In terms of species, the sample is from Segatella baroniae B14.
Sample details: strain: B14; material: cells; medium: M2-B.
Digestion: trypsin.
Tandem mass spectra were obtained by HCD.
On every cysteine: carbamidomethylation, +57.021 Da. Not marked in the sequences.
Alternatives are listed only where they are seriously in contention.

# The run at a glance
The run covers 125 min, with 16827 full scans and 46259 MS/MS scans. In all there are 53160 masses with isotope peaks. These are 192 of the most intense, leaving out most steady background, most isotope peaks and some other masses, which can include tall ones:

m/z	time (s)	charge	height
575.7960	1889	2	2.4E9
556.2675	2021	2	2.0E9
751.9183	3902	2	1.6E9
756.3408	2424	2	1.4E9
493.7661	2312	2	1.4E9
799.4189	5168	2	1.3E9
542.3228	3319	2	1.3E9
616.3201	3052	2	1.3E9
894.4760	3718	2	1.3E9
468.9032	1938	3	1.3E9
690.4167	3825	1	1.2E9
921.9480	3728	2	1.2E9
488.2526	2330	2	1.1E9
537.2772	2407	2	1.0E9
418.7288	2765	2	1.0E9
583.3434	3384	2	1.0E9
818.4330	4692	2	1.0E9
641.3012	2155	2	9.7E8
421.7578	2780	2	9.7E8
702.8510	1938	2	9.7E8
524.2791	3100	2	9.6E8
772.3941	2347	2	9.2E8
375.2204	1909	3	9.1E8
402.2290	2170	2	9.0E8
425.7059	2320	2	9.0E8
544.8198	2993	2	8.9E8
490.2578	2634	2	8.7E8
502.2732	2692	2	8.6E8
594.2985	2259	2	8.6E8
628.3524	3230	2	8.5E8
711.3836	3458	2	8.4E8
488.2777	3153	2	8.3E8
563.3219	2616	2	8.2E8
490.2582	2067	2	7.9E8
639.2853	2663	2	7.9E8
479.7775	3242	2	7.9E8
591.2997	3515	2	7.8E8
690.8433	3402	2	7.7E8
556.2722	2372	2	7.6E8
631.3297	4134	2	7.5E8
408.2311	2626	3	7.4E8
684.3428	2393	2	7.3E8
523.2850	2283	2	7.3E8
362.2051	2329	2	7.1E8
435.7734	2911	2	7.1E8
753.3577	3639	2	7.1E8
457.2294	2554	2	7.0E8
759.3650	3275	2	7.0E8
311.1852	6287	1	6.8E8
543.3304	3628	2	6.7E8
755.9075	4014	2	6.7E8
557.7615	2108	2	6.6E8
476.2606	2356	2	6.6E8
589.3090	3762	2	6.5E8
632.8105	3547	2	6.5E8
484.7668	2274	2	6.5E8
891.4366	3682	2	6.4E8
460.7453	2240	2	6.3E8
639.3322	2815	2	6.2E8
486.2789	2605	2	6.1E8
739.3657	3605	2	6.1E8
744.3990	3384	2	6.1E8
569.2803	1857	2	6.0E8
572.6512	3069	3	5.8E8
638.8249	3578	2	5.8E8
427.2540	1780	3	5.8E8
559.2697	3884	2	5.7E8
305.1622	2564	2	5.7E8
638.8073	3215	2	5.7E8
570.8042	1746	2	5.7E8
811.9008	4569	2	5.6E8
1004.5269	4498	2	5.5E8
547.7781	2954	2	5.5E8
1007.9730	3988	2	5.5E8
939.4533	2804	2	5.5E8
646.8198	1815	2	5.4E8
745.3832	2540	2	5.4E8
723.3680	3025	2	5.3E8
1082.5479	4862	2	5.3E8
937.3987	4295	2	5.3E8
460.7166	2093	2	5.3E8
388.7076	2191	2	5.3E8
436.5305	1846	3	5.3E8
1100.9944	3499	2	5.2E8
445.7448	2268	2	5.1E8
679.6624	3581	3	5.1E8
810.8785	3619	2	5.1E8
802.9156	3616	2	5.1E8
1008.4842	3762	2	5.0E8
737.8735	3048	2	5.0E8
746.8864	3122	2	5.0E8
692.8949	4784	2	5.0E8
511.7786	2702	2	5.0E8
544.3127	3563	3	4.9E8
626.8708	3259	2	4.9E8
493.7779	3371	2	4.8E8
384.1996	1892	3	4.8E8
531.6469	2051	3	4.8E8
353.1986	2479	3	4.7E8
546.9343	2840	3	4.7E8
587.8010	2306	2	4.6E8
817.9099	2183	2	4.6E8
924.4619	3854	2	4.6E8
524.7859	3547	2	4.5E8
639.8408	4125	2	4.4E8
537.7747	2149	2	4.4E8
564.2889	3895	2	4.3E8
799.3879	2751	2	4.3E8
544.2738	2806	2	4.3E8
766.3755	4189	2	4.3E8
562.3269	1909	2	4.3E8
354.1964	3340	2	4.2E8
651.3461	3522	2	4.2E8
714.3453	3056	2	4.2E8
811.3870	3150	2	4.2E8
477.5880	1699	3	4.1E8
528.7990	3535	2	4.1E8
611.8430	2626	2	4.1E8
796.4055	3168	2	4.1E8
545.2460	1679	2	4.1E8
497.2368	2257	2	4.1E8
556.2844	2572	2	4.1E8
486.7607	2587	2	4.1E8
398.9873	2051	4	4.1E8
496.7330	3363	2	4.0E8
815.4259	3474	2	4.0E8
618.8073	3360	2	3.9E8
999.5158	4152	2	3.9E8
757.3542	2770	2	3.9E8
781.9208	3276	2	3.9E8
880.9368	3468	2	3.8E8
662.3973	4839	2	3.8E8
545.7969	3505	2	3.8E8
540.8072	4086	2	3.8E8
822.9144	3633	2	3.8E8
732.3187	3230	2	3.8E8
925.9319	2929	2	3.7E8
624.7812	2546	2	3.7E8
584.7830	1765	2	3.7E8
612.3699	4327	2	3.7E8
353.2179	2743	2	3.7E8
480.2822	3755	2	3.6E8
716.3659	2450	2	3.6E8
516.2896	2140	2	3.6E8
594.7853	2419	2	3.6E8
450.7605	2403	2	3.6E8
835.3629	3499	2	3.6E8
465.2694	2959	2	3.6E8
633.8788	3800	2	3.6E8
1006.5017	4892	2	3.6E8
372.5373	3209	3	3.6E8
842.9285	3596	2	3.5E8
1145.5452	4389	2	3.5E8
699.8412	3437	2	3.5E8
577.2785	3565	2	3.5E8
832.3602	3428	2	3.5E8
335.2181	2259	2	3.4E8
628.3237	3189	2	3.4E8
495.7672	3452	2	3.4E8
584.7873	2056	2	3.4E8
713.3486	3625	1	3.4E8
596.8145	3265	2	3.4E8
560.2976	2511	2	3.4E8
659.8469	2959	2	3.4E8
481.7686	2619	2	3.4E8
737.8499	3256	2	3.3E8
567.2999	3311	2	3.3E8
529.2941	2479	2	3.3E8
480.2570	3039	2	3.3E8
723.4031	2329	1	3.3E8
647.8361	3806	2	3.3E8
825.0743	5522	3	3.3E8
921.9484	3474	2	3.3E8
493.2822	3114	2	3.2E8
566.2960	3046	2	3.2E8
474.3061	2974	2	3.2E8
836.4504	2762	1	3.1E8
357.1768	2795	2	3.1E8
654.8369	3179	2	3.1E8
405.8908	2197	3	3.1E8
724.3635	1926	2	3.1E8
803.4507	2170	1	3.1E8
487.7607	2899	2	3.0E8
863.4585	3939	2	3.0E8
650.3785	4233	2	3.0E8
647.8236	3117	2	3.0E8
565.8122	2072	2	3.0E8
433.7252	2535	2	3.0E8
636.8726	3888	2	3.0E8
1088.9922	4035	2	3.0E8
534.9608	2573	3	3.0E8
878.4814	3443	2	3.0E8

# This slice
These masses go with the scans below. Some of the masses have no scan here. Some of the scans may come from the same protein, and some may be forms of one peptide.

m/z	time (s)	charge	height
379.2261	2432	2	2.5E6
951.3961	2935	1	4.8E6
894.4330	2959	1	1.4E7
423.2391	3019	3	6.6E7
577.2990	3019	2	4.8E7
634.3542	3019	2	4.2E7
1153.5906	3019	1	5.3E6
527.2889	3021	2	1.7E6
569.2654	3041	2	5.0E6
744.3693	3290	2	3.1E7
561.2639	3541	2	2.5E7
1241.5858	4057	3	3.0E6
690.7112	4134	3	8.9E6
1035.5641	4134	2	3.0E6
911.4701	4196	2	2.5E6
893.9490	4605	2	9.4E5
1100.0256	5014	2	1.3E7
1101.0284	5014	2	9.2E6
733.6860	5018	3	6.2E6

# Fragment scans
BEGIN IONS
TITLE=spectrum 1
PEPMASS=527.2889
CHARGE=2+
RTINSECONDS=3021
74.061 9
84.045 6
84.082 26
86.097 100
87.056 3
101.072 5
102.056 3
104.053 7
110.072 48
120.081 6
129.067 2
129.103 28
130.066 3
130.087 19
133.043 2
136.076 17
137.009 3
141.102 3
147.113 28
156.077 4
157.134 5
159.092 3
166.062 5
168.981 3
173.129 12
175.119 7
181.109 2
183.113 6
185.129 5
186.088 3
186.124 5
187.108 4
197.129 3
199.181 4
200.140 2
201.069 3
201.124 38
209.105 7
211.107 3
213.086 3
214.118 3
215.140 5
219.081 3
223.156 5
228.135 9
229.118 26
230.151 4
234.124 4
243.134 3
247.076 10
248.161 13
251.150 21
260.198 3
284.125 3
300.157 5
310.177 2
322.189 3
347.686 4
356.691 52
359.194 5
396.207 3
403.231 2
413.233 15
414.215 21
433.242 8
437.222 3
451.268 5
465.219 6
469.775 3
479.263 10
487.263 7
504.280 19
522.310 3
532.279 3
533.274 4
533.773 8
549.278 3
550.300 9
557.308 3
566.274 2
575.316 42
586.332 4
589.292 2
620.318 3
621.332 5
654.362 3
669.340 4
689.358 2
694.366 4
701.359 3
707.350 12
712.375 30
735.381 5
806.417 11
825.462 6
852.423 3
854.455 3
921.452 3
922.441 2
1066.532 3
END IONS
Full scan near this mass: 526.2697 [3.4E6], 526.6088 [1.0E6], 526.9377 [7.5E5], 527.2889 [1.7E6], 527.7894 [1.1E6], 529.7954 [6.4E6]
Assigned peaks: y1 147.113; y2 248.161; y5 433.242; y6 504.280; y7 575.316; y8 712.375; y8++ 356.691; y9 825.462; y9++ 413.233; y10++ 469.775; b2 229.118; b4 479.263; b5 550.300; b6 621.332; b8 735.381; b9 806.417; y1-H2O 129.103; y1-NH3 130.087; y2-H2O 230.151; y4-NH3 359.194; y7-H2O 557.308; y8-H2O 694.366; y8-H2O++ 347.686; b2-H2O 211.107; a2 201.124; a4 451.268; AG-CO internal 101.072; AG internal 129.067; HA-CO internal 181.109; AGG internal 186.088; HA internal 209.105; LH-CO internal 223.156; LH internal 251.150; LHA internal 322.189; immonium T 74.061; immonium K-NH3 84.082; immonium L/I 86.097; immonium H 110.072
First choice: DLLHAAGGATK
Confidence: 0.99
From: Putative polysaccharide biosynthesis protein (PBR_1868, D8DUW5, Segatella baroniae)

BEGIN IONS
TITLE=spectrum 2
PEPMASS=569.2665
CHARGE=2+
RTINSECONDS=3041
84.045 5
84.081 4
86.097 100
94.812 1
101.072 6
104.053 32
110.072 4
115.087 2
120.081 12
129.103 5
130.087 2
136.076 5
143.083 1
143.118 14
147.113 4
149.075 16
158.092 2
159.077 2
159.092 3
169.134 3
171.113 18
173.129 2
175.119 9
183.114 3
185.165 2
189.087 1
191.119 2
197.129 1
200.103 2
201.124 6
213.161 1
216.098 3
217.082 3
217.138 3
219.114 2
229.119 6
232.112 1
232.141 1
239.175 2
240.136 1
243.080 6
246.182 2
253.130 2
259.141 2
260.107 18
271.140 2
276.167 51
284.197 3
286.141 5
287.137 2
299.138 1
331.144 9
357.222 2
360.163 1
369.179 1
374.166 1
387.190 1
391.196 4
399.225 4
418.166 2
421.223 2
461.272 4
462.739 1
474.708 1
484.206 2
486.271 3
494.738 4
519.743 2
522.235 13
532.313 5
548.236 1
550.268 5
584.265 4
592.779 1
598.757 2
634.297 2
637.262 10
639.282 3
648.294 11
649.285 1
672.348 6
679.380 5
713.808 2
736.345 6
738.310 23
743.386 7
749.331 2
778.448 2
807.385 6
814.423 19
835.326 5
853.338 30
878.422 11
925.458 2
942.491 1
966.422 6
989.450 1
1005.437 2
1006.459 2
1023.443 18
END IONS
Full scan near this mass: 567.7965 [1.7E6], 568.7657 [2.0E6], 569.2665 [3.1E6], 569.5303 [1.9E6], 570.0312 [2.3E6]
Assigned peaks: y1 175.119; y3 421.223; y4 550.268; y5 736.345; y6 807.385; y7 878.422; b2 260.107; b3 331.144; y1-NH3 158.092; y4-CH4SO 486.271; y5-CH4SO 672.348; y5-NH3++ 360.163; y6-CH4SO 743.386; y7-CH4SO 814.423; y8-NH3 989.450; y8-H2O++ 494.738; b2-NH3 243.080; a2 232.112; immonium E-H2O 84.045; immonium Q 101.072; immonium M 104.053; immonium W 159.092
First choice: MQAAWEM[Oxidation]VR
Confidence: 0.90
From: Putative polysaccharide biosynthesis protein (PBR_1868, D8DUW5, Segatella baroniae)

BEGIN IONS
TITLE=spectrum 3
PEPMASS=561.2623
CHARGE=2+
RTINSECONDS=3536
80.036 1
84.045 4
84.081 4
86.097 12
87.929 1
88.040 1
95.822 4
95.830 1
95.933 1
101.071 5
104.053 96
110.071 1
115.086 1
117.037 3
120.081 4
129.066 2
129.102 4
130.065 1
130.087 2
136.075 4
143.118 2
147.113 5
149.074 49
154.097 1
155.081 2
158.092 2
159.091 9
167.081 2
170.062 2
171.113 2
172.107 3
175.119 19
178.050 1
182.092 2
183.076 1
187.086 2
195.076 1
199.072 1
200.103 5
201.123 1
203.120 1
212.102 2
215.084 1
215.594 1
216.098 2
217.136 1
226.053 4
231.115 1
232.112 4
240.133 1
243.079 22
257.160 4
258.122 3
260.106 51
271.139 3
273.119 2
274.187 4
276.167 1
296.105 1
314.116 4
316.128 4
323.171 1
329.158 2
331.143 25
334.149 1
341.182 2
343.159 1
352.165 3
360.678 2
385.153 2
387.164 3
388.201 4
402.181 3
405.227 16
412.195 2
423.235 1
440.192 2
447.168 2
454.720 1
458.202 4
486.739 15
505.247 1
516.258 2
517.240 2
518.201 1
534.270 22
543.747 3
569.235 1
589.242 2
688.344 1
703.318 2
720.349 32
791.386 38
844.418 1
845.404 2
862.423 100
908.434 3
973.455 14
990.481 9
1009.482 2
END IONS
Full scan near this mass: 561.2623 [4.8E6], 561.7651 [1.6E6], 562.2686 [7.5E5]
Relative to scan 2, this peptide measures about 16.01 Da lighter. Recurring here: scan 2's b2, b3 and y1. Moved by the same mass: that scan's y4 to 534.270, y5 to 720.349, y6 to 791.386, y7 to 862.423.
Assigned peaks: y1 175.119; y2 274.187; y3 405.227; y4 534.270; y5 720.349; y5++ 360.678; y6 791.386; y7 862.423; y8 990.481; b2 260.106; b3 331.143; b4 402.181; y1-NH3 158.092; y2-NH3 257.160; y3-NH3 388.201; y4-H2O 516.258; y4-NH3 517.240; y5-NH3 703.318; y5-NH3++ 352.165; y7-H2O 844.418; y7-NH3 845.404; y8-NH3 973.455; y8-H2O++ 486.739; b2-NH3 243.079; b3-NH3 314.116; b4-NH3 385.153; a2 232.112; QA-CO internal 172.107; QA internal 200.103; MV-CO internal 203.120; MV internal 231.115; AW internal 258.122; QAA internal 271.139; WE internal 316.128; AAW internal 329.158; AWE internal 387.164; WEM internal 447.168; AAWE internal 458.202; immonium E-H2O 84.045; immonium Q 101.071; immonium M 104.053; immonium W 159.091
First choice: MQAAWEMVR
Confidence: 0.99
From: Putative polysaccharide biosynthesis protein (PBR_1868, D8DUW5, Segatella baroniae)

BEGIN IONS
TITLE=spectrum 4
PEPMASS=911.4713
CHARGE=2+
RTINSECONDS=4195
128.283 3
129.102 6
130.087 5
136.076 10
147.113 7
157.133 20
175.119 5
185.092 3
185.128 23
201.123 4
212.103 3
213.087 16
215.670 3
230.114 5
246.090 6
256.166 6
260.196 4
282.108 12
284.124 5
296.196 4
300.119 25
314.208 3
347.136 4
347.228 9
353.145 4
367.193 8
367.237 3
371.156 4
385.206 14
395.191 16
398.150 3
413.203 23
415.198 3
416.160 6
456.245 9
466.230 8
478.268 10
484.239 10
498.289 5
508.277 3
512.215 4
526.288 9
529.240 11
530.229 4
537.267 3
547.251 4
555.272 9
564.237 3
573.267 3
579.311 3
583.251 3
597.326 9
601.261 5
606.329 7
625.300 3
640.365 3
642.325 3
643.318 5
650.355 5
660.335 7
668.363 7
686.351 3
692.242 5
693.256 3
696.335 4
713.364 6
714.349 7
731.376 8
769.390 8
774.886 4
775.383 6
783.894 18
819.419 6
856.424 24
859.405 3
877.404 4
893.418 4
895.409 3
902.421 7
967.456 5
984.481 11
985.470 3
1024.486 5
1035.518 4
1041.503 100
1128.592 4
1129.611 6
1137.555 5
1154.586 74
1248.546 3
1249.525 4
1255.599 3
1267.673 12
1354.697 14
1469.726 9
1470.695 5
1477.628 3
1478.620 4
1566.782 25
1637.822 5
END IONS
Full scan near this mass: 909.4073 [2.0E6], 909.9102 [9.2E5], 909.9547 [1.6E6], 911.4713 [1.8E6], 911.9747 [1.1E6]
Assigned peaks: y1 147.113; y2 260.196; y3 347.228; y4 478.268; y5 606.329; y6 769.390; y7 856.424; y8 984.481; y9 1041.503; y10 1154.586; y11 1267.673; y12 1354.697; y13 1469.726; y14 1566.782; y14++ 783.894; y15 1637.822; y15++ 819.419; b2 185.128; b3 256.166; b6 555.272; b7 668.363; y1-H2O 129.102; y1-NH3 130.087; y8-NH3 967.456; y9-NH3 1024.486; y10-NH3 1137.555; y14-H2O++ 774.886; y14-NH3++ 775.383; b6-H2O 537.267; b7-H2O 650.355; a2 157.133; a7 640.365; PD-CO internal 185.092; SI internal 201.123; PD internal 213.087; PDS-H2O internal 282.108; APD internal 284.124; SII-H2O internal 296.196; PDS internal 300.119; SII internal 314.208; QMS internal 347.136; APDS internal 371.156; PDSI internal 413.203; PDSII internal 526.288; immonium Y 136.076
First choice: AIAPDSIIGQSYQMSLK
Confidence: 0.99
From: Putative polysaccharide biosynthesis protein (PBR_1868, D8DUW5, Segatella baroniae)

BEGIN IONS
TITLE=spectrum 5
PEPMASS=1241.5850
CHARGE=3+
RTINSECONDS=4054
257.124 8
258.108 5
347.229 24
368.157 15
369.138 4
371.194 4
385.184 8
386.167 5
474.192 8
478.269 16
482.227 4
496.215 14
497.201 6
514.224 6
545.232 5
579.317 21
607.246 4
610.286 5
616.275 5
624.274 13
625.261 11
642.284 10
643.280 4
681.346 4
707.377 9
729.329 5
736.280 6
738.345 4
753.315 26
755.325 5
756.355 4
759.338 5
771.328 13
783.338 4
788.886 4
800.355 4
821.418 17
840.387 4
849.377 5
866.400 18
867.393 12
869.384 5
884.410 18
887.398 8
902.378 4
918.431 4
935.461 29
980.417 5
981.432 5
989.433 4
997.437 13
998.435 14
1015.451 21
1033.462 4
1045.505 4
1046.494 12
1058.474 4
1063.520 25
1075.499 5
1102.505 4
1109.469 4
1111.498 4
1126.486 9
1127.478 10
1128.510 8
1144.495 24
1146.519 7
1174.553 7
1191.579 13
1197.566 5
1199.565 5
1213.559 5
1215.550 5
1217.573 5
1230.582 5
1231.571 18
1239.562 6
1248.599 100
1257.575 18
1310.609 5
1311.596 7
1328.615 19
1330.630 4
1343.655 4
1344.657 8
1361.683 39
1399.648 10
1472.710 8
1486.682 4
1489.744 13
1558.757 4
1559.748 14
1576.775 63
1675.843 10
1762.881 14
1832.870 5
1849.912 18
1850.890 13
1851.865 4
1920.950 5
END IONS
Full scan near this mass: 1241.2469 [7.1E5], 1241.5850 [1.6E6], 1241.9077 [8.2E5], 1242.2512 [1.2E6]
Assigned peaks: y3 347.229; y4 478.269; y5 579.317; y6 707.377; y7 821.418; y8 935.461; y9 1063.520; y10 1191.579; y11 1248.599; y12 1361.683; y12++ 681.346; y13 1489.744; y14 1576.775; y14++ 788.886; y15 1675.843; y16 1762.881; y17 1849.912; y18 1920.950; y23++ 1197.566; b2 258.108; b3 386.167; b4 514.224; b5 642.284; b6 771.328; b7 884.410; b8 1015.451; b9 1144.495; b10 1257.575; b11 1328.615; b12 1399.648; b13 1486.682; y8-NH3 918.431; y9-H2O 1045.505; y9-NH3 1046.494; y10-NH3 1174.553; y11-H2O 1230.582; y11-NH3 1231.571; y12-NH3 1344.657; y13-NH3 1472.710; y14-H2O 1558.757; y14-NH3 1559.748; y17-NH3 1832.870; b3-H2O 368.157; b3-NH3 369.138; b4-H2O 496.215; b4-NH3 497.201; b5-H2O 624.274; b5-NH3 625.261; b6-H2O 753.315; b7-H2O 866.400; b8-H2O 997.437; b9-H2O 1126.486; b10-H2O 1239.562; b11-H2O 1310.609; b11-NH3 1311.596; QQ internal 257.124; QEL internal 371.194; QQQ internal 385.184; b8-H2O isotope 998.435
First choice: EQQQQELMELAASSNNASSVSQLGQQNNQTMLSK selected as M+1
Confidence: 0.95
From: Putative polysaccharide biosynthesis protein (PBR_1868, D8DUW5, Segatella baroniae)

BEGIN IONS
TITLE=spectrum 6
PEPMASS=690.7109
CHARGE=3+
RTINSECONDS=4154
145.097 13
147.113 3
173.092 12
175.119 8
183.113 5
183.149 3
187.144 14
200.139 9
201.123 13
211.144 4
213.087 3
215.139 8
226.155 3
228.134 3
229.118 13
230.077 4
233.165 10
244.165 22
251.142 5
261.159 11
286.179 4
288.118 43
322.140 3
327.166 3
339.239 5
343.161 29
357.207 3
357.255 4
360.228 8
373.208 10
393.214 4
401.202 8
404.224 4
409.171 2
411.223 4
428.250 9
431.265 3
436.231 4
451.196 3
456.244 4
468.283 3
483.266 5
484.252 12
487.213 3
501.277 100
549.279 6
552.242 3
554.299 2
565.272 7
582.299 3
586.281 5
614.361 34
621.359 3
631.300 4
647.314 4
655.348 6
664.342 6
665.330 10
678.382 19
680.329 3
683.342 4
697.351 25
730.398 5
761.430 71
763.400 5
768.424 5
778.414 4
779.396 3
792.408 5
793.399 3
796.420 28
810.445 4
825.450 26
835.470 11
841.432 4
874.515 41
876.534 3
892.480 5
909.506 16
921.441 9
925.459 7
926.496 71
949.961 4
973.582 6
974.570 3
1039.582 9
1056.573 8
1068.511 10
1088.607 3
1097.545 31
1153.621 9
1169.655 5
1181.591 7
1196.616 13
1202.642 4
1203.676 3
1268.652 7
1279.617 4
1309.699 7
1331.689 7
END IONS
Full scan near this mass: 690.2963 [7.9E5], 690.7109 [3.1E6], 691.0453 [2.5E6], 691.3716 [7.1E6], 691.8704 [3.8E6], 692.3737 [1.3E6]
Assigned peaks: y1 175.119; y3 404.224; y4 501.277; y4++ 251.142; y5 614.361; y6 761.430; y7 874.515; y8 973.582; y9 1088.607; y10 1202.642; y11 1331.689; y12++ 730.398; y14++ 835.470; b2 173.092; b3 288.118; b4 401.202; b10 1097.545; b10++ 549.279; b11 1196.616; b12 1309.699; b12++ 655.348; y4-H2O 483.266; y4-NH3 484.252; a2 145.097; a4 373.208; IP-CO internal 183.149; DI-CO internal 201.123; IP internal 211.144; DI internal 229.118; ND internal 230.077; LF-CO internal 233.165; LF internal 261.159; PTQ internal 327.166; PLK internal 339.239; VLF internal 360.228; PLKE internal 468.283; KEND internal 487.213; PLKEND internal 697.351
First choice: TADIPLKENDVLFIPTQR
Confidence: 0.99
From: Putative polysaccharide biosynthesis protein (PBR_1868, D8DUW5, Segatella baroniae)
Apparently also in the isolation window: ATGCGVTDKLFEQVEFNR, charge 3, m/z 691.00; its peaks: y3 436.231; y4 565.272; y5 664.342; y7 921.441; y8 1068.511; y9 1181.591

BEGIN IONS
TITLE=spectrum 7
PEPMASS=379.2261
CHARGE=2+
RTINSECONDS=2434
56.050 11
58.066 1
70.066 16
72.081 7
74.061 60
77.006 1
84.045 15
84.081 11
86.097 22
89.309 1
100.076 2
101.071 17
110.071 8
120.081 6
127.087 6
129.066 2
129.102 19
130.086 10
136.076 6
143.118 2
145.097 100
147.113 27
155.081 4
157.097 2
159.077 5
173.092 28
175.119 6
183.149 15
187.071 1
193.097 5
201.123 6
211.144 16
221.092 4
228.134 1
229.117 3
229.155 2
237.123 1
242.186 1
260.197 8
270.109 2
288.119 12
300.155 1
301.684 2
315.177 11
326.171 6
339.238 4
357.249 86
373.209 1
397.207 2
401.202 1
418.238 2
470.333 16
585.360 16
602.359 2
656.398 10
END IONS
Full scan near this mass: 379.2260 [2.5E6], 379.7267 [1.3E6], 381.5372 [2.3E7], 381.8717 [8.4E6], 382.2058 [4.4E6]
Compared with scan 6, the neutral mass is about 1312.67 Da lighter. Recurring here: that scan's b2, b3 and b4.
Assigned peaks: y1 147.113; y2 260.197; y3 357.249; y4 470.333; y5 585.360; y6 656.398; b2 173.092; b3 288.119; b4 401.202; y1-H2O 129.102; y1-NH3 130.086; y2-H2O 242.186; y3-H2O 339.238; b2-H2O 155.081; b3-H2O 270.109; a1 74.061; a2 145.097; a4 373.209; AD-CO internal 159.077; IP-CO internal 183.149; AD internal 187.071; DI-CO internal 201.123; IP internal 211.144; DI internal 229.117; ADI internal 300.155; DIP internal 326.171; ADIP internal 397.207; immonium P 70.066; immonium K-NH3 84.081; immonium L/I 86.097
First choice: TADIPLK
Confidence: 0.99
From: Putative polysaccharide biosynthesis protein (PBR_1868, D8DUW5, Segatella baroniae)

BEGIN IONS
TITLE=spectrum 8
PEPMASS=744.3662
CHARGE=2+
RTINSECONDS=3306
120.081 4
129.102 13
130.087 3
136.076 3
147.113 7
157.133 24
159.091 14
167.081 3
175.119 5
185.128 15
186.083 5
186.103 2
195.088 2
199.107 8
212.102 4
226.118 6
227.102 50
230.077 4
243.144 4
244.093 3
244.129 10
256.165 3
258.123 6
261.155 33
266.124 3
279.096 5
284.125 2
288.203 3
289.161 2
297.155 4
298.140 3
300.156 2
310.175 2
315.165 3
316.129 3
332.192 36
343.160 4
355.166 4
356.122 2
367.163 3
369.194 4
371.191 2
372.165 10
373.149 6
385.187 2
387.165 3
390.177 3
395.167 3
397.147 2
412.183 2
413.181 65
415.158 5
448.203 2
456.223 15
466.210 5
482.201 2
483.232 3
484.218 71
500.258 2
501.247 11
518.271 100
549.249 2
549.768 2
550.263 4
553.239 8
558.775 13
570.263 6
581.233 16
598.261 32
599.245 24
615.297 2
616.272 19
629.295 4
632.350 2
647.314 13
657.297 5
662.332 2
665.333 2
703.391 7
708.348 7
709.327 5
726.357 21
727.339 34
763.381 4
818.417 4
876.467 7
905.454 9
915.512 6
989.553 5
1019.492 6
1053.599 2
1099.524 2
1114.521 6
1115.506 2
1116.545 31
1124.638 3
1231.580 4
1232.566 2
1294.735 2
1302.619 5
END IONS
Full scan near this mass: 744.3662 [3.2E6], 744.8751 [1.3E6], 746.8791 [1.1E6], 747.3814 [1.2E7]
Assigned peaks: y1 175.119; y2 288.203; y5 632.350; y6 703.391; y7 818.417; y8 905.454; y9 1019.492; y10 1116.545; y10++ 558.775; y11 1231.580; y12 1302.619; y13++ 708.348; b2 185.128; b3 256.165; b4 371.191; y9-H2O++ 501.247; y10-NH3 1099.524; y10-H2O++ 549.768; y10-NH3++ 550.263; a2 157.133
First choice: AIADPNSDANMVLR selected as M+1
Confidence: 0.99
From: Putative polysaccharide biosynthesis protein (PBR_1868, D8DUW5, Segatella baroniae)

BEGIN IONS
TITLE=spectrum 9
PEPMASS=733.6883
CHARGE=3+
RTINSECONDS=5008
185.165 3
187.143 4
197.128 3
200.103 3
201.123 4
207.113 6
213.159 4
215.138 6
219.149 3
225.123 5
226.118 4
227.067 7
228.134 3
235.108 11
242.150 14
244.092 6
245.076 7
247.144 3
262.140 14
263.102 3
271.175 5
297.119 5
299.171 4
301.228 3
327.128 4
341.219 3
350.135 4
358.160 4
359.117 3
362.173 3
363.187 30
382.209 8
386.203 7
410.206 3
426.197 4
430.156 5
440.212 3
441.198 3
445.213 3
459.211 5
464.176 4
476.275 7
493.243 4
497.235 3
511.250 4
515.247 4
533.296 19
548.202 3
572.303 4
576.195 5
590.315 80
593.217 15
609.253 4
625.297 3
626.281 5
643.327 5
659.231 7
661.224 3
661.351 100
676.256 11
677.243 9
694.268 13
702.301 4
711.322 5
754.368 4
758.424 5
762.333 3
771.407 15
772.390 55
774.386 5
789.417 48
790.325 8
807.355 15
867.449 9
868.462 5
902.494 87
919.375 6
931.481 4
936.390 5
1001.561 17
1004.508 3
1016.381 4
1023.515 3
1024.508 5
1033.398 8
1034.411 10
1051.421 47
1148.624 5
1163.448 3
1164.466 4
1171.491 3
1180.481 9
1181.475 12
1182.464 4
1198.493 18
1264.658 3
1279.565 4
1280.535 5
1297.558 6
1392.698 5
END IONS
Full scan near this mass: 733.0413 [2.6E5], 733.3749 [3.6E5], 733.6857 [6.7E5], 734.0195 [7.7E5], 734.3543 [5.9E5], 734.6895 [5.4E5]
Assigned peaks: y2 262.140; y3 363.187; y4 476.275; y5 533.296; y6 590.315; y7 661.351; y8 789.417; y9 902.494; y10 1001.561; y11 1148.624; y13 1392.698; b2 235.108; b3 350.135; b4 464.176; b5 593.217; b6 694.268; b7 807.355; b8 936.390; b9 1051.421; b10 1198.493; b11 1297.558; y6-H2O 572.303; y8-H2O 771.407; y8-NH3 772.390; y8-H2O++ 386.203; b5-NH3 576.195; b6-H2O 676.256; b6-NH3 677.243; b7-NH3 790.325; b8-NH3 919.375; b10-H2O 1180.481; b10-NH3 1181.475; b11-NH3 1280.535; a2 207.113; VL-CO internal 185.165; TI-CO internal 187.143; TI-H2O internal 197.128; QA internal 200.103; VL internal 213.159; TI internal 215.138; FV-CO internal 219.149; ED-H2O internal 227.067; GGL internal 228.134; LQ internal 242.150; NE internal 244.092; ED internal 245.076; FV internal 247.144; DF internal 263.102; AGGL internal 299.171; VLQ internal 341.219; IED internal 358.160; DFV internal 362.173; ADNE internal 430.156; TIED internal 459.211
First choice: YADNETIEDFVLQAGGLTDK
Confidence: 0.99
From: Putative polysaccharide biosynthesis protein (PBR_1868, D8DUW5, Segatella baroniae)

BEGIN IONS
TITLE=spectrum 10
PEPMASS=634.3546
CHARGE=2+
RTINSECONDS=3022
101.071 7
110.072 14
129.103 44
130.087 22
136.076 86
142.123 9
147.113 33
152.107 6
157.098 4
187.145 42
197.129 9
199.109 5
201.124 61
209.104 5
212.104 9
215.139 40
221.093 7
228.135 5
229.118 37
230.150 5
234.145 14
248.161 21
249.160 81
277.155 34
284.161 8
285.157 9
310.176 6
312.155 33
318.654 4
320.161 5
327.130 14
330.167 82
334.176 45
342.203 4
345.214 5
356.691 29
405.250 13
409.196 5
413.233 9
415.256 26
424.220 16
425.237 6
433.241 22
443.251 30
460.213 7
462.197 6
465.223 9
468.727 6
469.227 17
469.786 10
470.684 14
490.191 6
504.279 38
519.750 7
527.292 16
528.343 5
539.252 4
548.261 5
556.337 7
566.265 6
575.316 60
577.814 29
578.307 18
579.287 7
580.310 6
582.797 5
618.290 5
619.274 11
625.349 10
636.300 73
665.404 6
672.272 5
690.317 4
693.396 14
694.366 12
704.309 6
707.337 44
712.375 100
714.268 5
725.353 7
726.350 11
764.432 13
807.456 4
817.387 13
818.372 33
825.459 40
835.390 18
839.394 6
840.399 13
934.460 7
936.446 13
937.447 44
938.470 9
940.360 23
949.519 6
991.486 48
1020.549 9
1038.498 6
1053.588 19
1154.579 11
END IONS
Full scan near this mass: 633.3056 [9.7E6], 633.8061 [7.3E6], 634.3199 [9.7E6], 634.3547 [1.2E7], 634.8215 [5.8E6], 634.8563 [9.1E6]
Relative to scan 1, this peptide measures about 214.13 Da heavier. Recurring here: that scan's y2, y5, y6, y7, y8, y8++, y9 and y9++. Shifted by that mass: scan 1's b2 to 443.251 (b4 here), b4 to 693.396 (b6 here), b5 to 764.432 (b7 here), b8 to 949.519 (b10 here), b9 to 1020.549 (b11 here).
Assigned peaks: y1 147.113; y2 248.161; y5 433.241; y6 504.279; y7 575.316; y8 712.375; y8++ 356.691; y9 825.459; y9++ 413.233; y11++ 527.292; y12++ 577.814; b2 215.139; b3 330.167; b4 443.251; b5 556.337; b6 693.396; b7 764.432; b10 949.519; b11 1020.549; y1-H2O 129.103; y1-NH3 130.087; y2-H2O 230.150; y8-H2O 694.366; y9-H2O 807.456; b2-H2O 197.129; b3-H2O 312.155; b4-H2O 425.237; a2 187.145; a4 415.256; a5 528.343; a6 665.404; precursor-H2O++ 625.349; DL-CO internal 201.124; HA internal 209.104; DL internal 229.118; DLL internal 342.203; immonium H 110.072
First choice: LTDLLHAAGGATK
Confidence: 0.99
From: Putative polysaccharide biosynthesis protein (PBR_1868, D8DUW5, Segatella baroniae)
Apparently also in the isolation window: LYGVQAPDNYK, charge 2, m/z 634.32; its peaks: b2 277.155; y2 310.176; b3 334.176; y3 424.220; y5 636.300; y6 707.337; y8 934.460; y9 991.486

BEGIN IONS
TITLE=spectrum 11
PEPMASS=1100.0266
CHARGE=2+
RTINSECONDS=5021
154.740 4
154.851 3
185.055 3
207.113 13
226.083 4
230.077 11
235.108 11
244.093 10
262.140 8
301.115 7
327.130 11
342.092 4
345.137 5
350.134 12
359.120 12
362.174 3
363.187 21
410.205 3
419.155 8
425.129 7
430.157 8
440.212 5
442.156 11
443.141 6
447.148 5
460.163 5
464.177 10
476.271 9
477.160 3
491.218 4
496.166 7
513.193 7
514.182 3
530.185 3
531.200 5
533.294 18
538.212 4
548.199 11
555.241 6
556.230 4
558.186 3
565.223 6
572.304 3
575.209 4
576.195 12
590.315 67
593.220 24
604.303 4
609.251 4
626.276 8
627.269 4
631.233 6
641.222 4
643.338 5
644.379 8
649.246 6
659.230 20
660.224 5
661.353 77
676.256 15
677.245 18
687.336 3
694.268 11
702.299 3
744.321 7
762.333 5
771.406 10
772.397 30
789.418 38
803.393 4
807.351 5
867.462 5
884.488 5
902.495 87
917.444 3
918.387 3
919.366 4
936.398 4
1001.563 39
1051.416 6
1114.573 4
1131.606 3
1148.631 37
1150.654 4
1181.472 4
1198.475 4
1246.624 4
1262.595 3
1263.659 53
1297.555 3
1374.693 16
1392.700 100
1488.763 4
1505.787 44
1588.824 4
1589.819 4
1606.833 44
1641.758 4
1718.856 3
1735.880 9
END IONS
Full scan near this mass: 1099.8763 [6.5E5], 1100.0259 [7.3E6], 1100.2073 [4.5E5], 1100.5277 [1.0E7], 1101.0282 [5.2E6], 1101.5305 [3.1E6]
Same neutral mass as scan 9, in a different charge state and at about the same time. The peaks in common include scan 9's y5, y6, y7, y8, y9, y10, y11 and y13.
Assigned peaks: y2 262.140; y3 363.187; y4 476.271; y5 533.294; y6 590.315; y7 661.353; y8 789.418; y9 902.495; y10 1001.563; y11 1148.631; y12 1263.659; y13 1392.700; y14 1505.787; y15 1606.833; y16 1735.880; b2 235.108; b3 350.134; b4 464.177; b5 593.220; b6 694.268; b7 807.351; b8 936.398; b9 1051.416; b11 1297.555; y6-H2O 572.304; y7-H2O 643.338; y8-H2O 771.406; y9-H2O 884.488; y11-NH3 1131.606; y12-NH3 1246.624; y13-H2O 1374.693; y14-NH3 1488.763; y15-H2O 1588.824; y15-NH3 1589.819; y16-NH3 1718.856; b4-NH3 447.148; b5-H2O 575.209; b5-NH3 576.195; b6-H2O 676.256; b6-NH3 677.245; b8-H2O 918.387; b8-NH3 919.366; b10-NH3 1181.472; a2 207.113; a5 565.223; NE-H2O internal 226.083; DN internal 230.077; NE internal 244.093; ADN internal 301.115; DNE internal 359.120; DFV internal 362.174; ADNE internal 430.157
First choice: YADNETIEDFVLQAGGLTDK
Confidence: 0.99
From: Putative polysaccharide biosynthesis protein (PBR_1868, D8DUW5, Segatella baroniae)

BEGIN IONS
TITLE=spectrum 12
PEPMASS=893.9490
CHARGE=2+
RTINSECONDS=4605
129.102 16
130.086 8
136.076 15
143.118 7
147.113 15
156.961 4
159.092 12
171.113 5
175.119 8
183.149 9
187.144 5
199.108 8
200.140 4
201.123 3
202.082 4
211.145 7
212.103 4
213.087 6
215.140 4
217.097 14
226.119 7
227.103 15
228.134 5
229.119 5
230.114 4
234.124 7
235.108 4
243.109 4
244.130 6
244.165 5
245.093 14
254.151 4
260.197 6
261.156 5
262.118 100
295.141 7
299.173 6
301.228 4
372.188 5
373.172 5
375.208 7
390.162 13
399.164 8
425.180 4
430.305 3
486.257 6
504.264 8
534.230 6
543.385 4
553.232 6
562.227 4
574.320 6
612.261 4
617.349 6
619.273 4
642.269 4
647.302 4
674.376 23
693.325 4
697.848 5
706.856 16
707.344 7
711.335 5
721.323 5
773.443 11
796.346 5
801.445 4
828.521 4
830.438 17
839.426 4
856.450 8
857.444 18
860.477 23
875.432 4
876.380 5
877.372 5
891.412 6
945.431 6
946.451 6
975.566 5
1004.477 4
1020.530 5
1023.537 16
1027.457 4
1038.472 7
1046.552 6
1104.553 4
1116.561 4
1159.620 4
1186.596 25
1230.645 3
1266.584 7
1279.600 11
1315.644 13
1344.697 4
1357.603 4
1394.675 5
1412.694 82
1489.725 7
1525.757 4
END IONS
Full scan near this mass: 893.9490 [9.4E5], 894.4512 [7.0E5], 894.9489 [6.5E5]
Assigned peaks: y1 147.113; y4 504.264; y5 617.349; y6 674.376; y7 773.443; y8 860.477; y9 1023.537; y10 1186.596; y11 1315.644; y12++ 706.856; b2 262.118; b3 375.208; b12 1412.694; b13 1525.757; y1-H2O 129.102; y1-NH3 130.086; y2-H2O 244.130; y4-H2O 486.257; y12-H2O++ 697.848; b2-NH3 245.093; b11-NH3 1266.584; b12-H2O 1394.675; a2 234.124; GI-CO internal 143.118; GI internal 171.113; IP-CO internal 183.149; PE-CO internal 199.108; NI-CO internal 200.140; LD-CO internal 201.123; IP internal 211.145; PE internal 227.103; NI internal 228.134; LD internal 229.119; PEYY internal 553.232; immonium Y 136.076
First choice: FNIPEYYSVGIELDK
Confidence: 0.99
From: Putative polysaccharide biosynthesis protein (PBR_1868, D8DUW5, Segatella baroniae)

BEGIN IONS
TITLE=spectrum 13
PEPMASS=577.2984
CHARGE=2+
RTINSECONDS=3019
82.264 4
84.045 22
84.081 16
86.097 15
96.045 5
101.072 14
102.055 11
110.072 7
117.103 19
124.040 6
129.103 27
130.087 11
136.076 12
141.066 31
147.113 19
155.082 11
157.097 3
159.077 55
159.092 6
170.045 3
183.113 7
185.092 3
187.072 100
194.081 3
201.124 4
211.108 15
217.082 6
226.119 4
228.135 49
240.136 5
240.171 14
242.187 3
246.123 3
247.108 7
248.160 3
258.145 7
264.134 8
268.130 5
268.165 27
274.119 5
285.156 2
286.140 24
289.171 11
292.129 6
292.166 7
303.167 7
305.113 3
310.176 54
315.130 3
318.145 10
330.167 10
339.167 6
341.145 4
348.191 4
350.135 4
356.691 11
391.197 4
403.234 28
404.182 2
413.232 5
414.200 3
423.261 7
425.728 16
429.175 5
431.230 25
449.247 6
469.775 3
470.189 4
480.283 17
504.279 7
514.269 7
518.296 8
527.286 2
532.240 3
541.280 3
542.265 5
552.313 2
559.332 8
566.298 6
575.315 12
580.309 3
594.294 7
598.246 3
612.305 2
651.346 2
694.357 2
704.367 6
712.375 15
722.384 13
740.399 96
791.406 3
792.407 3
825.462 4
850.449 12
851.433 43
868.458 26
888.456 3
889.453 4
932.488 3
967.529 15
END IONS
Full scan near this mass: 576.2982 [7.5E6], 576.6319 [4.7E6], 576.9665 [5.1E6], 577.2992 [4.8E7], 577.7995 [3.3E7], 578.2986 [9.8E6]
Assigned peaks: y1 147.113; y2 310.176; y3 423.261; y4 480.283; y5++ 289.171; y6 740.399; y7 868.458; y8 967.529; b2 187.072; b3 286.140; b4 414.200; y1-H2O 129.103; y1-NH3 130.087; y2-H2O 292.166; y7-NH3 851.433; b3-H2O 268.130; a2 159.077; a3 258.145; PG internal 155.082; VQ internal 228.135; QY-CO internal 264.134; PGI internal 268.165; QY internal 292.129; YPG internal 318.145; VQY internal 391.197; YPGI internal 431.230; immonium E-H2O 84.045; immonium K-NH3 84.081; immonium L/I 86.097; immonium Q 101.072; immonium E 102.055; immonium Y 136.076
First choice: GEVQYPGIYK
Confidence: 0.99
From: Putative polysaccharide biosynthesis protein (PBR_1868, D8DUW5, Segatella baroniae)
Apparently also in the isolation window: KLPQDEQPSWGLNSK, charge 3, m/z 576.29; its peaks: b2 242.187; y3 348.191; y5 518.296; y7 791.406; y8 888.456

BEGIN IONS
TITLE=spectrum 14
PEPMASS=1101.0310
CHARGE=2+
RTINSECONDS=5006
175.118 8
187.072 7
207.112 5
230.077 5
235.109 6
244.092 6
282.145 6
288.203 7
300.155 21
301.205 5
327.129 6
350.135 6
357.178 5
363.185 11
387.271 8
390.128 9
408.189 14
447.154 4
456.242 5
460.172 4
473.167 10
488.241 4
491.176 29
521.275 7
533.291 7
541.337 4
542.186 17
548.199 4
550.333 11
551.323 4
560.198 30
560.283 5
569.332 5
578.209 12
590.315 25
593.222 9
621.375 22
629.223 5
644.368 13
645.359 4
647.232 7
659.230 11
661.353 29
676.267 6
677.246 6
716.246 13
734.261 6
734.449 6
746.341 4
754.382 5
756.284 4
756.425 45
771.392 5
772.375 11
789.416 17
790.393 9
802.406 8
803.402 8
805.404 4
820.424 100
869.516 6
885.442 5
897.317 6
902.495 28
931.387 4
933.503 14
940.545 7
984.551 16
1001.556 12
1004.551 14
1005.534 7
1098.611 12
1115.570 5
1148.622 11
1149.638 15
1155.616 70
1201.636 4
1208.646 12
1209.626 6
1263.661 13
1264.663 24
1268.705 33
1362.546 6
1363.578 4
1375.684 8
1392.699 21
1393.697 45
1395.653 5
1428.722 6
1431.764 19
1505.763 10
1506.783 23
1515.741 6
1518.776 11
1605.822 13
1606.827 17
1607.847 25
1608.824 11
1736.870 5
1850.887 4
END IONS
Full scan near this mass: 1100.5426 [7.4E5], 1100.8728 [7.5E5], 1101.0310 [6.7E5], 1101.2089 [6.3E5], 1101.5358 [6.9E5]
Assigned peaks: y3 363.185; y5 533.291; y6 590.315; y7 661.353; y8 789.416; y9 902.495; y10 1001.556; y11 1148.622; y12 1263.661; y13 1392.699; y14 1505.763; y15 1606.827; b2 235.109; b3 350.135; b5 593.222; y8-H2O 771.392; y8-NH3 772.375; y10-NH3 984.551; y13-NH3 1375.684; b4-NH3 447.154; b6-H2O 676.267; b6-NH3 677.246; a2 207.112; y12 isotope 1264.663; y13 isotope 1393.697
First choice: YADNETIEDFVLQAGGLTDK selected as M+2
Confidence: 0.99
From: Putative polysaccharide biosynthesis protein (PBR_1868, D8DUW5, Segatella baroniae)

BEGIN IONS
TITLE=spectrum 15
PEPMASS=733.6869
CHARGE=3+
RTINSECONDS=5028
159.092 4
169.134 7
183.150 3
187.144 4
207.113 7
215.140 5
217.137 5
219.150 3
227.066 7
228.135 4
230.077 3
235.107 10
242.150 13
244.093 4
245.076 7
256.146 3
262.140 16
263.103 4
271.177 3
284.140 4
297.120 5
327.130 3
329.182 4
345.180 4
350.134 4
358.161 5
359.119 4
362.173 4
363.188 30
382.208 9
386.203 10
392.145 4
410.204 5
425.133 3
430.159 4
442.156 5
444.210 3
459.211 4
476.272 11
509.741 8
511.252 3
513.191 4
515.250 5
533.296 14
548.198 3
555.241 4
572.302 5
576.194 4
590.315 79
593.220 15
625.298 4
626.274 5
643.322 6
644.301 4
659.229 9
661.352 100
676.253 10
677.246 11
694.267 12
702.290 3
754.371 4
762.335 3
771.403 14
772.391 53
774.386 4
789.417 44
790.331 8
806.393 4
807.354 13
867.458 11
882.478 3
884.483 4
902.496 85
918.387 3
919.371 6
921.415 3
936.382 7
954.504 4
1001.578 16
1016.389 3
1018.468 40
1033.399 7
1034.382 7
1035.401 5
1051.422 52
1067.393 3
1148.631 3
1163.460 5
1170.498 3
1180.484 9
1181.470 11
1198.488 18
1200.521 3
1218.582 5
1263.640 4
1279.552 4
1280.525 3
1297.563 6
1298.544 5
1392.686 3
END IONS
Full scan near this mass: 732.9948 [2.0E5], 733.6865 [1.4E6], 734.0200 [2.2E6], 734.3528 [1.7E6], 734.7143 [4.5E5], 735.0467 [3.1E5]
The same neutral mass as scan 11, at another charge and at about the same time. Shared peaks include scan 11's y5, y6, y7, y8, y9, y10, y11 and y13.
Assigned peaks: y2 262.140; y3 363.188; y4 476.272; y5 533.296; y6 590.315; y7 661.352; y8 789.417; y9 902.496; y10 1001.578; y11 1148.631; y13 1392.686; b2 235.107; b3 350.134; b5 593.220; b6 694.267; b7 807.354; b8 936.382; b9 1051.422; b10 1198.488; b11 1297.563; y3-H2O 345.180; y6-H2O 572.302; y8-H2O 771.403; y8-NH3 772.391; y8-H2O++ 386.203; y9-H2O 884.483; b5-NH3 576.194; b6-H2O 676.253; b6-NH3 677.246; b7-NH3 790.331; b8-H2O 918.387; b8-NH3 919.371; b9-H2O 1033.399; b9-NH3 1034.382; b10-H2O 1180.484; b10-NH3 1181.470; b11-H2O 1279.552; b11-NH3 1280.525; a2 207.113; a10 1170.498; TI-CO internal 187.144; TI internal 215.140; ED-H2O internal 227.066; GGL internal 228.135; DN internal 230.077; LQ internal 242.150; NE internal 244.093; ED internal 245.076; DF internal 263.103; GGLT internal 329.182; IED internal 358.161; DNE internal 359.119; DFV internal 362.173; EDF internal 392.145; ADNE internal 430.159; TIED internal 459.211
First choice: YADNETIEDFVLQAGGLTDK
Confidence: 0.99
From: Putative polysaccharide biosynthesis protein (PBR_1868, D8DUW5, Segatella baroniae)

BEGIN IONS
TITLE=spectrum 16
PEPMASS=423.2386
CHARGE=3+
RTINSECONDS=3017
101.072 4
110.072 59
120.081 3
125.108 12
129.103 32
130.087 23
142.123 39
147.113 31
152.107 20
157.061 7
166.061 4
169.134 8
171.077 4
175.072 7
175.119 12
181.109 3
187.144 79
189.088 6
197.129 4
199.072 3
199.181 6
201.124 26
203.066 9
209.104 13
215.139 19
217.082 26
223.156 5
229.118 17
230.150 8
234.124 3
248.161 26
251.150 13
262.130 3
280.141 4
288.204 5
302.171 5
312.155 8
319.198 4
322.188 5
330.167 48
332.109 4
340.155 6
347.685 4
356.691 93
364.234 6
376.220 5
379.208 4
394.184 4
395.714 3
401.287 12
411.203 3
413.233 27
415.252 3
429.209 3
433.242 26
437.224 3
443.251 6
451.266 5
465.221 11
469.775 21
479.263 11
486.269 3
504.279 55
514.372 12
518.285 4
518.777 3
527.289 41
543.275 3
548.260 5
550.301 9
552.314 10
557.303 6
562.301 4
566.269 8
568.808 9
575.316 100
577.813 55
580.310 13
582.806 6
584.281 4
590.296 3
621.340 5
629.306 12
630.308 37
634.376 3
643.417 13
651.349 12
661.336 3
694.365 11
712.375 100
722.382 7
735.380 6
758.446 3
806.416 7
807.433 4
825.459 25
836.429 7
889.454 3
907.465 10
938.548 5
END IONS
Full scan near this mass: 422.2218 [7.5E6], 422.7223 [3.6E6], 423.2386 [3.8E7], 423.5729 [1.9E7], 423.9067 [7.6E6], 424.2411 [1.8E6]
Same neutral mass as scan 10, in a different charge state and at about the same time. The peaks in common include scan 10's y6, y7, y8, y8++, y9, y9++, y11++ and y12++.
Assigned peaks: y1 147.113; y2 248.161; y3 319.198; y4 376.220; y5 433.242; y6 504.279; y7 575.316; y8 712.375; y8++ 356.691; y9 825.459; y9++ 413.233; y10 938.548; y10++ 469.775; y11++ 527.289; y12++ 577.813; b2 215.139; b3 330.167; b4 443.251; y1-H2O 129.103; y1-NH3 130.087; y2-H2O 230.150; y6-H2O 486.269; y7-H2O 557.303; y8-H2O 694.365; y8-H2O++ 347.685; y11-H2O++ 518.285; y11-NH3++ 518.777; y12-H2O++ 568.808; b2-H2O 197.129; b3-H2O 312.155; a2 187.144; a3 302.171; HA-CO internal 181.109; TD-CO internal 189.088; TD-H2O internal 199.072; DL-CO internal 201.124; HA internal 209.104; TD internal 217.082; LH-CO internal 223.156; DL internal 229.118; LH internal 251.150; HAA internal 280.141; LHA internal 322.188; LLH internal 364.234; DLLH internal 479.263; immonium H 110.072
First choice: LTDLLHAAGGATK
Confidence: 0.99
From: Putative polysaccharide biosynthesis protein (PBR_1868, D8DUW5, Segatella baroniae)

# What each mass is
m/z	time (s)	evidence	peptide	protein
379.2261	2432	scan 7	TADIPLK	Putative polysaccharide biosynthesis protein (D8DUW5)
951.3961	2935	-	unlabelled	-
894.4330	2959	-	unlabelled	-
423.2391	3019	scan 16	LTDLLHAAGGATK	Putative polysaccharide biosynthesis protein (D8DUW5)
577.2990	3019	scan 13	GEVQYPGIYK	Putative polysaccharide biosynthesis protein (D8DUW5)
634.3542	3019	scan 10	LTDLLHAAGGATK	Putative polysaccharide biosynthesis protein (D8DUW5)
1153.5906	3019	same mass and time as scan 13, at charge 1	GEVQYPGIYK	Putative polysaccharide biosynthesis protein (D8DUW5)
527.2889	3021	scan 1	DLLHAAGGATK	Putative polysaccharide biosynthesis protein (D8DUW5)
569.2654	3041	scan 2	MQAAWEM[Oxidation]VR	Putative polysaccharide biosynthesis protein (D8DUW5)
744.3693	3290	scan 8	AIADPNSDANMVLR selected as M+1	Putative polysaccharide biosynthesis protein (D8DUW5)
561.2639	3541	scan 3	MQAAWEMVR	Putative polysaccharide biosynthesis protein (D8DUW5)
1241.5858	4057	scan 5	EQQQQELMELAASSNNASSVSQLGQQNNQTMLSK selected as M+1	Putative polysaccharide biosynthesis protein (D8DUW5)
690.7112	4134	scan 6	TADIPLKENDVLFIPTQR	Putative polysaccharide biosynthesis protein (D8DUW5)
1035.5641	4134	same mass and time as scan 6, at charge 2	TADIPLKENDVLFIPTQR	Putative polysaccharide biosynthesis protein (D8DUW5)
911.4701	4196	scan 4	AIAPDSIIGQSYQMSLK	Putative polysaccharide biosynthesis protein (D8DUW5)
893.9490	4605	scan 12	FNIPEYYSVGIELDK	Putative polysaccharide biosynthesis protein (D8DUW5)
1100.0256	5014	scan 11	YADNETIEDFVLQAGGLTDK	Putative polysaccharide biosynthesis protein (D8DUW5)
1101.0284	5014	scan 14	YADNETIEDFVLQAGGLTDK selected as M+2	Putative polysaccharide biosynthesis protein (D8DUW5)
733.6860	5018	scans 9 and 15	YADNETIEDFVLQAGGLTDK	Putative polysaccharide biosynthesis protein (D8DUW5)

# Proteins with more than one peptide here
- Scans 1, 2, 3, 4, 5, 6, 7, 8, 9, 10, 11, 12, 13, 14, 15 and 16: 11 peptides of Putative polysaccharide biosynthesis protein (PBR_1868, D8DUW5, Segatella baroniae). These scans cover residues 504-521, 533-562, 579-595, 649-661 and 682-753 of its 867 residues.